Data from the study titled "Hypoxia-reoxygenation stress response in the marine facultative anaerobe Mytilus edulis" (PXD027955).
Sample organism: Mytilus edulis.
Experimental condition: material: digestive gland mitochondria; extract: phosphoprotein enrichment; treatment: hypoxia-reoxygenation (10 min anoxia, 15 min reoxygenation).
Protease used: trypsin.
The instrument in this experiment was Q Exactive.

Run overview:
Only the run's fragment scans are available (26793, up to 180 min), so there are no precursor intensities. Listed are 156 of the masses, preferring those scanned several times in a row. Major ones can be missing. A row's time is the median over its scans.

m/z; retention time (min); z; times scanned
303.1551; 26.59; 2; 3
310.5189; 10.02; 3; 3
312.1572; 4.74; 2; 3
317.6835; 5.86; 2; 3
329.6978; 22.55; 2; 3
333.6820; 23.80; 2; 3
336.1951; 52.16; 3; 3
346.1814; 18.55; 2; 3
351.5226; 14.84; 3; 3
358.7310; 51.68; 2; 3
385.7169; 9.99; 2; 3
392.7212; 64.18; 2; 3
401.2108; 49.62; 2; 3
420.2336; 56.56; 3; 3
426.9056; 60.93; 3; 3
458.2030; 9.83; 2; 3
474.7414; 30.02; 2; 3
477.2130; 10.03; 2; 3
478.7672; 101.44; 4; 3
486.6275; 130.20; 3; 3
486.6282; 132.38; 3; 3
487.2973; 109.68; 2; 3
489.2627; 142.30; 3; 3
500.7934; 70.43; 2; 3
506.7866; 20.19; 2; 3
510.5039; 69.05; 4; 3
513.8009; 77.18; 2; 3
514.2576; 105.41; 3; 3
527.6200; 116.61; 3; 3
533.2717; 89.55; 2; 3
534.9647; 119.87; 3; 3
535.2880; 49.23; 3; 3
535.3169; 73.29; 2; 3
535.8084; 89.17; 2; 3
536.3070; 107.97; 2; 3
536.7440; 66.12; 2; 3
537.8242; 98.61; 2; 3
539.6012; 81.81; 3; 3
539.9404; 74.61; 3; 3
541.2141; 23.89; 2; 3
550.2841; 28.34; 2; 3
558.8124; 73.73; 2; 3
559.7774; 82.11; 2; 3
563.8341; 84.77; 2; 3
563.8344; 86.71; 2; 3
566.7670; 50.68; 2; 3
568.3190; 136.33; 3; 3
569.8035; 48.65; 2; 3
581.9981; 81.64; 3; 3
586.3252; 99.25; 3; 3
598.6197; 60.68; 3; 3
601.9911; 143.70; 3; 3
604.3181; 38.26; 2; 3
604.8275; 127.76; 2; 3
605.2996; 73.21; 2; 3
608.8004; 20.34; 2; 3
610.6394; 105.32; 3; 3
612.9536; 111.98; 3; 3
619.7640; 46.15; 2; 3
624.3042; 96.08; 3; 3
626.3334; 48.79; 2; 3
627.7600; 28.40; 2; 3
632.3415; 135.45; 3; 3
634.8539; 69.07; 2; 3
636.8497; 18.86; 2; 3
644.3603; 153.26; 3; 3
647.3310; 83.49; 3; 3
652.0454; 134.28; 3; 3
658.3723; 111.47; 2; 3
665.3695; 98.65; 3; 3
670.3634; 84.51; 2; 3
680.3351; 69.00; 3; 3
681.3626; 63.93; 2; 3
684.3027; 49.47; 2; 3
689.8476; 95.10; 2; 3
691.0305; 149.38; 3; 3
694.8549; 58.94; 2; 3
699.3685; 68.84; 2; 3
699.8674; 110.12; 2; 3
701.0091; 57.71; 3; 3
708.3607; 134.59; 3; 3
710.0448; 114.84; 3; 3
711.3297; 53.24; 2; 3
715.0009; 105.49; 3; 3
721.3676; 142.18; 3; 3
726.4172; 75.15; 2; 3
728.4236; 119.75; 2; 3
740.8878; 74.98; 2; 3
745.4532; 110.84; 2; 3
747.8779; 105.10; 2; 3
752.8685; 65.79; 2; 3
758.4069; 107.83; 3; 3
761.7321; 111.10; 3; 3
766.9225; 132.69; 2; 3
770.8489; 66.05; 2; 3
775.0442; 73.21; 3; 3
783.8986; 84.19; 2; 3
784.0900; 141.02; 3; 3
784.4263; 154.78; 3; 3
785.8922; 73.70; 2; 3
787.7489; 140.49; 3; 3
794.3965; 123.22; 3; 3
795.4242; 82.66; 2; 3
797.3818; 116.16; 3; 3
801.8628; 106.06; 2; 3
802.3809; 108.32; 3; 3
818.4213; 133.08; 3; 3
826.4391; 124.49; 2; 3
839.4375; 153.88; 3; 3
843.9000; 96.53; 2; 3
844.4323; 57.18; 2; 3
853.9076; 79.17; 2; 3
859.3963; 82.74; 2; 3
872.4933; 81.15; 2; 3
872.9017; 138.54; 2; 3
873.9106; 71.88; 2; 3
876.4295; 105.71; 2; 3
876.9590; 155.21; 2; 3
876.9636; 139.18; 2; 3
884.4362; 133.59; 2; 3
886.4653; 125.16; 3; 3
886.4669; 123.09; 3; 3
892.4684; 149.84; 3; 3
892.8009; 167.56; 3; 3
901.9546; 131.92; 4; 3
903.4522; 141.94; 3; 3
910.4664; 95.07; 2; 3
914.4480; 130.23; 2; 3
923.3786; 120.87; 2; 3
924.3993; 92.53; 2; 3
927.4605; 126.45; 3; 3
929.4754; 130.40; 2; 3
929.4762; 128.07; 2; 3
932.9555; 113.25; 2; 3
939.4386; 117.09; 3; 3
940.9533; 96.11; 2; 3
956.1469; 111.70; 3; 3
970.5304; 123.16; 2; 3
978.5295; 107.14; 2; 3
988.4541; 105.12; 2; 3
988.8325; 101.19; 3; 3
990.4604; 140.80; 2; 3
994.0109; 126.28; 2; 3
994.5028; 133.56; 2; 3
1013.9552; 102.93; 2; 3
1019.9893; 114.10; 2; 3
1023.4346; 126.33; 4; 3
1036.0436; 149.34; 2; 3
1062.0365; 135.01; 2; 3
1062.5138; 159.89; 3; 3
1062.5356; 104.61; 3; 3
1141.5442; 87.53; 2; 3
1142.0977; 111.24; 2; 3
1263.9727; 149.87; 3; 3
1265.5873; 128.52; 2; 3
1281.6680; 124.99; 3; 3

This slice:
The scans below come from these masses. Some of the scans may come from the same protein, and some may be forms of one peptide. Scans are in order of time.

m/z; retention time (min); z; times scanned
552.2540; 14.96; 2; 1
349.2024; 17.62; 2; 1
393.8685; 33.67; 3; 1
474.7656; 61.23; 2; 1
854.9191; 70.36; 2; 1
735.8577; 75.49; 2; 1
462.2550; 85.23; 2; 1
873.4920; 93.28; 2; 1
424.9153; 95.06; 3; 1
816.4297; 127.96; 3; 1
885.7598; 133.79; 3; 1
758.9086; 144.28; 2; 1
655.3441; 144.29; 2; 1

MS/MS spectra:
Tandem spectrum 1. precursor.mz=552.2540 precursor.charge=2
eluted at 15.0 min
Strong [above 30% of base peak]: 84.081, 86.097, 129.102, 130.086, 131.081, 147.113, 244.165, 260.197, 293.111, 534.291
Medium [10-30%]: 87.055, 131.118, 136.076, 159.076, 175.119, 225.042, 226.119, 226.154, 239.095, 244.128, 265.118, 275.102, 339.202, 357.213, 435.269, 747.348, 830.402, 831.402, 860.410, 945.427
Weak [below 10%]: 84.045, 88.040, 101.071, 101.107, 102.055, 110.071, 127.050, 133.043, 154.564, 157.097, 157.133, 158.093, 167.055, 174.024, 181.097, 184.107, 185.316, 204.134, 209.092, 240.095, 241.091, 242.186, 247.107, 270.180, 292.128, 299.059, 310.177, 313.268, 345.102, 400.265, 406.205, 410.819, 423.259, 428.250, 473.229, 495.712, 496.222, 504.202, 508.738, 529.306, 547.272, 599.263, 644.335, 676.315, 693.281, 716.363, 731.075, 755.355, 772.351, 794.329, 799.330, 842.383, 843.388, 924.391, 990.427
What it could be:
1. SANDDKYYK: confident, 99%
Source protein: Vitellogenin (MEDL_8662, A0A8S3QDI8)
What each peak is:
84.081,immonium K-NH3
87.055,immonium N
88.040,immonium D
101.107,immonium K
129.102,y1-H2O
130.086,y1-NH3
131.081,a2
136.076,immonium Y
147.113,y1
159.076,b2
310.177,y2
345.102,internal NDD
508.738,y8++
716.363,y5
794.329,b7
945.427,y7

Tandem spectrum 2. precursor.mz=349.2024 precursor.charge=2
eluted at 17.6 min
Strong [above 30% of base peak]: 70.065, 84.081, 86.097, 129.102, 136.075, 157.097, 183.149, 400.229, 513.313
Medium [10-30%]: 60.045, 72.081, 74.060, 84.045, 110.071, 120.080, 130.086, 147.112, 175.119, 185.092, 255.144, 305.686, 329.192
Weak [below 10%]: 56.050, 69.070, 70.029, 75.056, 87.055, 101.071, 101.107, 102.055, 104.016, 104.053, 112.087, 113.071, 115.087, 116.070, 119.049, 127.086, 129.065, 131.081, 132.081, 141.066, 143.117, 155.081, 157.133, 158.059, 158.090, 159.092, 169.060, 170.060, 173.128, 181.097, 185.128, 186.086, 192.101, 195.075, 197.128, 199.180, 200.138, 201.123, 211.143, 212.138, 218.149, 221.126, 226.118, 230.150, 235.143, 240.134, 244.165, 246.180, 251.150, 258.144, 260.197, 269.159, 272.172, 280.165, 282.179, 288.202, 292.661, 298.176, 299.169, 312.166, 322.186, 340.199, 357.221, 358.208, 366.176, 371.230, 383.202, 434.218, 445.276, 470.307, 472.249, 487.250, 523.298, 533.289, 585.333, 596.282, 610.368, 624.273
What it could be:
1. SPIAGPR: confident, 99%
Source protein: Vitellogenin (MEDL_8662, A0A8S3QDI8)
What each peak is:
60.045,a1
70.065,immonium P
86.097,immonium L/I
101.071,internal AG-CO
112.087,immonium R-NH3
127.086,internal GP-CO
129.065,internal AG
155.081,internal GP
157.097,a2
157.133,internal IA-CO
158.090,y1-NH3
175.119,y1
183.149,internal PI-CO
185.092,b2
185.128,internal IA
211.143,internal PI
226.118,internal AGP
255.144,y2-NH3
272.172,y2
280.165,b3-H2O
282.179,internal PIA
298.176,b3
305.686,y6++
312.166,y3-NH3
329.192,y3
340.199,precursor-H2O++
383.202,y4-NH3
400.229,y4
513.313,y5
610.368,y6

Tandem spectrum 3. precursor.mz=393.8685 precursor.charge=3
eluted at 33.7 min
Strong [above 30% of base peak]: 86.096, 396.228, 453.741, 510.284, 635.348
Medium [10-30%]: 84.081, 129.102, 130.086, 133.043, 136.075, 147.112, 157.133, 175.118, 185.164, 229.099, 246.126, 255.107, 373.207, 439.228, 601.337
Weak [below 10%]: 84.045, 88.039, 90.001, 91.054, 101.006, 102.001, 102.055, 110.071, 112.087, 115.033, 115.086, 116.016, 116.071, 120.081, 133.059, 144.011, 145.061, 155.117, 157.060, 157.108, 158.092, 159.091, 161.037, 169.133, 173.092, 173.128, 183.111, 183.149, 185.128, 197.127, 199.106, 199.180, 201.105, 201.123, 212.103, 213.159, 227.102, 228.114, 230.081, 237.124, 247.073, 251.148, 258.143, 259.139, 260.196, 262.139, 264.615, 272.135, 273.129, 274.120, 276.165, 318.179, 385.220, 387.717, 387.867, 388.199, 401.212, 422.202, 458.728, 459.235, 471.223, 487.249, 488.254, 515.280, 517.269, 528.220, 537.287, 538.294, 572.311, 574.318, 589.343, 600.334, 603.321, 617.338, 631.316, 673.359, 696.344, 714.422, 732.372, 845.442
What it could be:
1. C[+57.0215]LDRPVYTR: confident, 99%
Source protein: Vitellogenin (MEDL_8662, A0A8S3QDI8)
What each peak is:
86.096,immonium L/I
88.039,immonium D
112.087,immonium R-NH3
133.043,a1
136.075,immonium Y
157.108,y1-H2O
158.092,y1-NH3
169.133,internal PV-CO
175.118,y1
197.127,internal PV
246.126,a2
259.139,y2-NH3
264.615,b4-NH3++
272.135,internal DR
273.129,b4++
274.120,b2
276.165,y2
318.179,y5++
385.220,internal LDR
387.717,y6-NH3++
387.867,precursor-H2O+++
396.228,y6++
422.202,y3-NH3
439.228,y3
453.741,y7++
510.284,y8++
528.220,b4-NH3
538.294,y4
617.338,y5-H2O
635.348,y5

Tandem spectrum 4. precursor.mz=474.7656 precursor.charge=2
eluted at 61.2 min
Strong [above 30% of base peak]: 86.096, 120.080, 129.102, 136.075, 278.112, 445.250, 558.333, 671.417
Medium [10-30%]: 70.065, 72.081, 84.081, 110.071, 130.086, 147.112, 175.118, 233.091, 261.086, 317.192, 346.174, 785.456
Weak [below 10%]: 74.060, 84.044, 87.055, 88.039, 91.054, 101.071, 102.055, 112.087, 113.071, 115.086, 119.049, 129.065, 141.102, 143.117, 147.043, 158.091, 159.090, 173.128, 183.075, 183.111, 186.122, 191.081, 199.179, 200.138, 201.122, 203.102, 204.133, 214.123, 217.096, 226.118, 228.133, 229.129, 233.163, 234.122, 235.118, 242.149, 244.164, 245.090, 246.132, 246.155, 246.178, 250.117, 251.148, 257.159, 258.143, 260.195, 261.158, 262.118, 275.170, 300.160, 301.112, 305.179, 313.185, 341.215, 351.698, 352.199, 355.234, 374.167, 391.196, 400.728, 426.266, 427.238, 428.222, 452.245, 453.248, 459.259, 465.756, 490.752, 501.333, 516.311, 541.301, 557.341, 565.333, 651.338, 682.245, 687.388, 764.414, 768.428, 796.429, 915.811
What it could be:
1. YNLLQAAR: confident, 99%
Source protein: PLXNA (MEDL_1027, A0A8S3PPB3)
What each peak is:
84.044,immonium Q-NH3
86.096,immonium L/I
87.055,immonium N
101.071,immonium Q
112.087,immonium R-NH3
136.075,immonium Y
158.091,y1-NH3
175.118,y1
200.138,internal NL-CO
228.133,internal NL
229.129,y2-NH3
242.149,internal LQ
246.155,y2
250.117,a2
261.086,b2-NH3
278.112,b2
313.185,internal LQA
317.192,y3
341.215,internal NLL
355.234,internal LLQ
374.167,b3-NH3
391.196,b3
426.266,internal LLQA
427.238,y4-H2O
428.222,y4-NH3
445.250,y4
465.756,precursor-H2O++
541.301,y5-NH3
558.333,y5
671.417,y6
768.428,y7-NH3
785.456,y7

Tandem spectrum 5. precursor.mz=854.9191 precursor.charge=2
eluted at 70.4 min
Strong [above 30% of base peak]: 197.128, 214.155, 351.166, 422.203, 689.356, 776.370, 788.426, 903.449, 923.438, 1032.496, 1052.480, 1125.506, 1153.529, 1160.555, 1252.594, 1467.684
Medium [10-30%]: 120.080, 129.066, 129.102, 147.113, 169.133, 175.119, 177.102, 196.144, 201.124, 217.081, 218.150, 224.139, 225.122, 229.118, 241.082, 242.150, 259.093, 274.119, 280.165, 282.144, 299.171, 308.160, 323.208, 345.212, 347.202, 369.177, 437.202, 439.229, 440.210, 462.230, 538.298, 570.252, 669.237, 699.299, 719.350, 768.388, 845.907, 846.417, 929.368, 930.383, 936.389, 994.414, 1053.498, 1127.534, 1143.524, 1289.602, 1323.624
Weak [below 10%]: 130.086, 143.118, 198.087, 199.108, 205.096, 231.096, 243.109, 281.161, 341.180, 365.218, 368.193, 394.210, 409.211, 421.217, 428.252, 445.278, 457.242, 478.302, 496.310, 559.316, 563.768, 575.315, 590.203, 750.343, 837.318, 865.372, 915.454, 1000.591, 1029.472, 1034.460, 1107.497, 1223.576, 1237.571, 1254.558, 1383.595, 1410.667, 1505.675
What it could be:
1. QIGSAVTEFGC[+57.0215]NQVAK: confident, 99%
Source protein: PLIN2 (MEDL_52588, A0A8S3UGE5)
What each peak is:
120.080,immonium F
129.102,y1-H2O
130.086,y1-NH3
147.113,y1
177.102,internal FG-CO
201.124,y2-NH3
205.096,internal FG
214.155,a2
218.150,y2
224.139,b2-H2O
225.122,b2-NH3
231.096,internal TE
242.150,b2
243.109,internal NQ
281.161,b3-H2O
282.144,b3-NH3
299.171,b3
368.193,b4-H2O
369.177,b4-NH3
428.252,y4-NH3
439.229,b5-H2O
440.210,b5-NH3
445.278,y4
457.242,b5
538.298,b6-H2O
559.316,y5
719.350,y6
768.388,b8-H2O
776.370,y7
845.907,precursor-H2O++
915.454,b9-H2O
923.438,y8
1052.480,y9
1153.529,y10
1252.594,y11
1323.624,y12
1410.667,y13
1467.684,y14

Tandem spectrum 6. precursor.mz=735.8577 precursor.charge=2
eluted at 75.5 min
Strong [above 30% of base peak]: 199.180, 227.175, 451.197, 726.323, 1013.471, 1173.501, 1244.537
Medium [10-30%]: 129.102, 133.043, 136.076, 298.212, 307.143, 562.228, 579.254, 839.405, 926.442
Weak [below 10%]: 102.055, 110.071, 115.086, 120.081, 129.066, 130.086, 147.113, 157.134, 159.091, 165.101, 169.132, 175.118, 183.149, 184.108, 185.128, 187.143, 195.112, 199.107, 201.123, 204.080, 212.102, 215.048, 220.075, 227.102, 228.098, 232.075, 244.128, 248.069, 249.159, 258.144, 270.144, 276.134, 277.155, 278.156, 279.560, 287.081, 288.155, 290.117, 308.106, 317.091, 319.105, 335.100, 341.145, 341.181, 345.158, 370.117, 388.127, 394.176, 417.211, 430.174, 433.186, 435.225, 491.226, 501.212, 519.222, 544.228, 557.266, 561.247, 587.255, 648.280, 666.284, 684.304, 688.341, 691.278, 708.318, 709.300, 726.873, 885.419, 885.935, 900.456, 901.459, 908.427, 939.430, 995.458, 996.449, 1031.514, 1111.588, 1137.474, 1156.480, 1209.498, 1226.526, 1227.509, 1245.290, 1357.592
What it could be:
1. LIAC[+57.0215]SSLFQGSC[+57.0215]K: confident, 99%
Source protein: PLXNA (MEDL_1027, A0A8S3PPB3)
What each peak is:
120.081,immonium F
129.102,y1-H2O
130.086,y1-NH3
133.043,immonium C(cam)
147.113,y1
157.134,internal IA-CO
185.128,internal IA
199.180,a2
201.123,internal SL
204.080,internal AC[+57.0215]-CO
220.075,internal C[+57.0215]S-CO
227.175,b2
232.075,internal AC[+57.0215]
248.069,internal C[+57.0215]S
270.144,internal SSL-H2O
276.134,internal FQ
288.155,internal SSL
290.117,y2-NH3
298.212,b3
307.143,y2
317.091,internal C[+57.0215]SS-H2O
319.105,internal AC[+57.0215]S
335.100,internal C[+57.0215]SS
345.158,internal IAC[+57.0215]
394.176,y3
433.186,y4-H2O
435.225,internal SSLF
451.197,y4
561.247,y5-H2O
562.228,y5-NH3
579.254,y5
587.255,y10++
708.318,y6-H2O
709.300,y6-NH3
726.323,y6
839.405,y7
908.427,y8-H2O
926.442,y8
995.458,y9-H2O
996.449,y9-NH3
1013.471,y9
1156.480,y10-NH3
1173.501,y10
1226.526,y11-H2O
1227.509,y11-NH3
1244.537,y11

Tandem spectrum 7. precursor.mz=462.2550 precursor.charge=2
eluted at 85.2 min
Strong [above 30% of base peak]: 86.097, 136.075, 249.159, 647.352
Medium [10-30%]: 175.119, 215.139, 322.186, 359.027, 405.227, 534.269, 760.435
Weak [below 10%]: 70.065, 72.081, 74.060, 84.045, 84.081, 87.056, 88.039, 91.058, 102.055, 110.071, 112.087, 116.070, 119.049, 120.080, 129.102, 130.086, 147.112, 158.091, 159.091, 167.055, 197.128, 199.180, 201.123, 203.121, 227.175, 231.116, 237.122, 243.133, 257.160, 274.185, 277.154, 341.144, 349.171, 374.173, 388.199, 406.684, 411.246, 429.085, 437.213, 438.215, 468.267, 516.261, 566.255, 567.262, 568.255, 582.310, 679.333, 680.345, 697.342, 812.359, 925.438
What it could be:
1. YLLEMVR: confident, 99%
Source protein: Vitellogenin (MEDL_8662, A0A8S3QDI8)
What each peak is:
72.081,immonium V
84.045,immonium E-H2O
86.097,immonium L/I
102.055,immonium E
112.087,immonium R-NH3
136.075,immonium Y
158.091,y1-NH3
175.119,y1
199.180,internal LL-CO
203.121,internal MV-CO
215.139,internal LE-CO
227.175,internal LL
231.116,internal MV
243.133,internal LE
249.159,a2
257.160,y2-NH3
274.185,y2
277.154,b2
374.173,internal LEM
388.199,y3-NH3
405.227,y3
516.261,y4-H2O
534.269,y4
647.352,y5
760.435,y6

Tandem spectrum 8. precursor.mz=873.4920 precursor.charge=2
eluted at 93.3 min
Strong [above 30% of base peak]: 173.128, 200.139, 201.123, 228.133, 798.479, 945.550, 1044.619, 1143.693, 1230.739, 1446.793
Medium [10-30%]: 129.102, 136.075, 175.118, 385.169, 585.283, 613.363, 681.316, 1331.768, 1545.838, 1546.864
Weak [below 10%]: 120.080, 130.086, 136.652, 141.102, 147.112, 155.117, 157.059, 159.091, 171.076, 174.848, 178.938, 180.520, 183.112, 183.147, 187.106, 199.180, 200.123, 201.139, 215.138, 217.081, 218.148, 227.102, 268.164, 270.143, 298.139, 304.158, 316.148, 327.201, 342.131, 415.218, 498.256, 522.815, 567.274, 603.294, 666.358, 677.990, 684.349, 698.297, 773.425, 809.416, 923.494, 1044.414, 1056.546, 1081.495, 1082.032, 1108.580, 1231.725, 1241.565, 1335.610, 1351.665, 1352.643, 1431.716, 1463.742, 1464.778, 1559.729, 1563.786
What it could be:
1. TVVDTSVVFGKPLVER: confident, 99%
Source protein: PLIN2 (MEDL_52588, A0A8S3UGE5)
What each peak is:
120.080,immonium F
173.128,a2
175.118,y1
183.112,b2-H2O
187.106,internal SV
201.123,b2
217.081,internal DT
298.139,internal VDT-H2O
304.158,y2
316.148,internal VDT
415.218,b4
498.256,b5-H2O
522.815,y9++
585.283,b6-H2O
603.294,b6
613.363,y5
684.349,b7-H2O
773.425,y14++
798.479,y7
945.550,y8
1044.619,y9
1143.693,y10
1230.739,y11
1331.768,y12
1446.793,y13
1545.838,y14

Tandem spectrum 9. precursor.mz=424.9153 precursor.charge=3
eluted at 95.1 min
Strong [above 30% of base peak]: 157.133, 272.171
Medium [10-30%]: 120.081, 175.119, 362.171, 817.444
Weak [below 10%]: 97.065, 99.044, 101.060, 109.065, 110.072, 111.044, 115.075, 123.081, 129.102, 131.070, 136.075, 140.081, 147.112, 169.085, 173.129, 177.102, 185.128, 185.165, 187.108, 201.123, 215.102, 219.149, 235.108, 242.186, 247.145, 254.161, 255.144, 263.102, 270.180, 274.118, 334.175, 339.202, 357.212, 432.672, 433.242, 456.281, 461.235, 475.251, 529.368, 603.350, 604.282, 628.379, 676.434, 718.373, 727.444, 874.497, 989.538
What it could be:
1. AIVDFVLKDPR: confident, 99%
Source protein: DNAH (MEDL_32794, A0A8S3SBX2)
What each peak is:
120.081,immonium F
157.133,a2
175.119,y1
185.128,b2
187.108,internal VD-CO
215.102,internal VD
219.149,internal FV-CO
235.108,internal DF-CO
242.186,internal LK
247.145,internal FV
254.161,y2-H2O
255.144,y2-NH3
263.102,internal DF
272.171,y2
357.212,internal LKD
362.171,internal VDF
456.281,internal VLKD
461.235,internal VDFV
475.251,internal IVDF
628.379,y5
727.444,y6
989.538,y8

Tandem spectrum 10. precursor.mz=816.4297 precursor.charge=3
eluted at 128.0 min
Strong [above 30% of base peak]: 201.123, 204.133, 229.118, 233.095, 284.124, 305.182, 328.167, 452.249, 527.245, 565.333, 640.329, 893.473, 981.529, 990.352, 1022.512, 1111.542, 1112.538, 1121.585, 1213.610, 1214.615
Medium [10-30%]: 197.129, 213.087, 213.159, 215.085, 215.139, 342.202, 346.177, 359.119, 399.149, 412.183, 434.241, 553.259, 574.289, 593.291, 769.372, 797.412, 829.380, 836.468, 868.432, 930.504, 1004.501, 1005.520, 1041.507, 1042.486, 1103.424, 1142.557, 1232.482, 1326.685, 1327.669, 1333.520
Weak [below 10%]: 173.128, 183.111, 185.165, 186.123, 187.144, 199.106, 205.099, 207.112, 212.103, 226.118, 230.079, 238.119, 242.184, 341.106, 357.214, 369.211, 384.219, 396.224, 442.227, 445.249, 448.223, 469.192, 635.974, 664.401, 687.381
What it could be:
1. MTIVEIKDPDAIVEGGDVLFTGK: confident, 99%
Source protein: DDAH (MEDL_20043, A0A8S3RFL5)
What each peak is:
185.165,internal IV-CO
186.123,y2-H2O
187.144,internal TI-CO
197.129,internal TI-H2O
201.123,internal VE-CO
204.133,y2
205.099,a2
213.087,internal DP
213.159,internal IV
215.085,b2-H2O
215.139,internal TI
229.118,internal VE
233.095,b2
242.184,internal IK
284.124,internal PDA
305.182,y3
328.167,b3-H2O
342.202,internal IVE
346.177,b3
357.214,internal IKD
359.119,internal EGGD
399.149,internal DPDA
434.241,y4-H2O
445.249,b4
452.249,y4
565.333,y5
574.289,b5
664.401,y6
687.381,b6
797.412,b15-H2O++
893.473,y9
930.504,b8
1004.501,y10-H2O
1022.512,y10
1121.585,y11
1142.557,b10
1213.610,b11
1214.615,b11 isotope
1326.685,b12

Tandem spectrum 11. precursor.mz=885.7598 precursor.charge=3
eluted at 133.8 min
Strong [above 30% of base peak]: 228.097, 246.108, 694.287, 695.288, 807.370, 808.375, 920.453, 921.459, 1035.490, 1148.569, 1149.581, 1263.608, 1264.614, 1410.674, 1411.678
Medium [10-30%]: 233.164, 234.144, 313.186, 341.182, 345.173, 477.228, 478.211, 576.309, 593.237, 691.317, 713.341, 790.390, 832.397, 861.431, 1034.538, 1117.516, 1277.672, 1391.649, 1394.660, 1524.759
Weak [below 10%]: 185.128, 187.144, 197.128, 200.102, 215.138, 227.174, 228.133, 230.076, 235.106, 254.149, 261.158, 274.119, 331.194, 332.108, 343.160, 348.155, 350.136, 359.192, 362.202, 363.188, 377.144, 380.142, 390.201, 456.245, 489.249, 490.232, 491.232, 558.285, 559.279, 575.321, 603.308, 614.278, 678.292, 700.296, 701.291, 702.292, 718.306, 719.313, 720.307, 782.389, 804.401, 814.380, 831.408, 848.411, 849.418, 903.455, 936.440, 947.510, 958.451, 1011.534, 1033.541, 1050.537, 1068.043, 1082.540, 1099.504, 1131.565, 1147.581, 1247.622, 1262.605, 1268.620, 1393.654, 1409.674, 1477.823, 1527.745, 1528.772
What it could be: not identified
Part of the spectrum fits: SGTIFDNILITDDESK, charge 2, m/z 884.44; its peaks: y2 234.144, b3 246.108, b4 359.192, y3 363.188, y4 478.211, y5 593.237, y6 694.287, y7 807.370, b8 848.411, y8 920.453, y9 1033.541, y10 1147.581, y11 1262.605, y12 1409.674

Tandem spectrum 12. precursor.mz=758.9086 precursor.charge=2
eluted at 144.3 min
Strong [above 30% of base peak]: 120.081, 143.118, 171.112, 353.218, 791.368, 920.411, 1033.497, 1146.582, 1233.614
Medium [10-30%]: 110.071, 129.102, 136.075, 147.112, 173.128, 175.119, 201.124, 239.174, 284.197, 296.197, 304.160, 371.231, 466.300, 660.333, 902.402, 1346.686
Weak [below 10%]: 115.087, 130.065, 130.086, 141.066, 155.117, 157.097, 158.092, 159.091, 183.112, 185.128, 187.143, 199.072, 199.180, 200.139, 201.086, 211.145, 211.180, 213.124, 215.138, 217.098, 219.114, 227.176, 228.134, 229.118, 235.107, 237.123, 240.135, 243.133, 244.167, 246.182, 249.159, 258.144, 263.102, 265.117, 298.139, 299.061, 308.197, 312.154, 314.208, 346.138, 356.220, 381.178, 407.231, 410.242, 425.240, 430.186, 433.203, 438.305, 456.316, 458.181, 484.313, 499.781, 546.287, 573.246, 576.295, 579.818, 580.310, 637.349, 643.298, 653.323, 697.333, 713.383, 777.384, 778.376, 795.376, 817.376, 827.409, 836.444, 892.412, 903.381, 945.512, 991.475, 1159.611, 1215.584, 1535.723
What it could be:
1. GILSLLEMNLEER: confident, 99%
Source protein: Vitellogenin (MEDL_8662, A0A8S3QDI8)
What each peak is:
143.118,a2
158.092,y1-NH3
171.112,b2
173.128,internal LS-CO
175.119,y1
183.112,internal LS-H2O
199.180,internal IL-CO
200.139,internal NL-CO
201.124,internal LS
215.138,internal LE-CO
227.176,internal IL
228.134,internal NL
243.133,internal LE
284.197,b3
296.197,internal ILS-H2O
304.160,y2
314.208,internal ILS
353.218,b4-H2O
356.220,internal LLE
371.231,b4
433.203,y3
456.316,a5
466.300,b5-H2O
484.313,b5
546.287,y4
643.298,y5-NH3
660.333,y5
791.368,y6
902.402,y7-H2O
903.381,y7-NH3
920.411,y7
1033.497,y8
1146.582,y9
1233.614,y10
1346.686,y11

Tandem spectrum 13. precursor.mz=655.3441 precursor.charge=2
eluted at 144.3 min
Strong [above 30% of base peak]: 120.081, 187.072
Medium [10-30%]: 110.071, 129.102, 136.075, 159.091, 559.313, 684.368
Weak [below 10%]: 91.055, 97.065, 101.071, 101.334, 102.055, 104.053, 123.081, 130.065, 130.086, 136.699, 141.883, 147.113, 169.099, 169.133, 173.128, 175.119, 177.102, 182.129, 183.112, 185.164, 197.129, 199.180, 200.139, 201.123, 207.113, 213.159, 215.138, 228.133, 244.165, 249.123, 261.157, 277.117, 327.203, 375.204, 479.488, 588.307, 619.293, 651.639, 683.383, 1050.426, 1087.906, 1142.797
What it could be: no confident match

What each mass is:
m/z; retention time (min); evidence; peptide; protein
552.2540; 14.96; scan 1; SANDDKYYK; Vitellogenin (A0A8S3QDI8)
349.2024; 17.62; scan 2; SPIAGPR; Vitellogenin (A0A8S3QDI8)
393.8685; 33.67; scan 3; C[+57.0215]LDRPVYTR; Vitellogenin (A0A8S3QDI8)
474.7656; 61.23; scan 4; YNLLQAAR; PLXNA (A0A8S3PPB3)
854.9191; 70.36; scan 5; QIGSAVTEFGC[+57.0215]NQVAK; PLIN2 (A0A8S3UGE5)
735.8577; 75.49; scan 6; LIAC[+57.0215]SSLFQGSC[+57.0215]K; PLXNA (A0A8S3PPB3)
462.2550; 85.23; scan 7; YLLEMVR; Vitellogenin (A0A8S3QDI8)
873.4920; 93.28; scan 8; TVVDTSVVFGKPLVER; PLIN2 (A0A8S3UGE5)
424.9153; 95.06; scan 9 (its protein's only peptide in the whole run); AIVDFVLKDPR; DNAH (A0A8S3SBX2) (rests on one peptide)
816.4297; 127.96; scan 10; MTIVEIKDPDAIVEGGDVLFTGK; DDAH (A0A8S3RFL5)
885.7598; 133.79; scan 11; not assigned; -
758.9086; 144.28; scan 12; GILSLLEMNLEER; Vitellogenin (A0A8S3QDI8)
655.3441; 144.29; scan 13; not assigned; -

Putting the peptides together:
- Scans 1, 2, 3, 7 and 12: 5 peptides of Vitellogenin (MEDL_8662, A0A8S3QDI8). These scans cover residues 162-174, 237-245, 322-328, 425-433 and 487-493 of its 2547 residues.
- Scans 4 and 6: 2 peptides of PLXNA (MEDL_1027, A0A8S3PPB3). These scans cover residues 108-120 and 281-288 of its 463 residues.
- Scans 5 and 8: 2 peptides of PLIN2 (MEDL_52588, A0A8S3UGE5). These scans cover residues 8-23 and 99-114 of its 388 residues.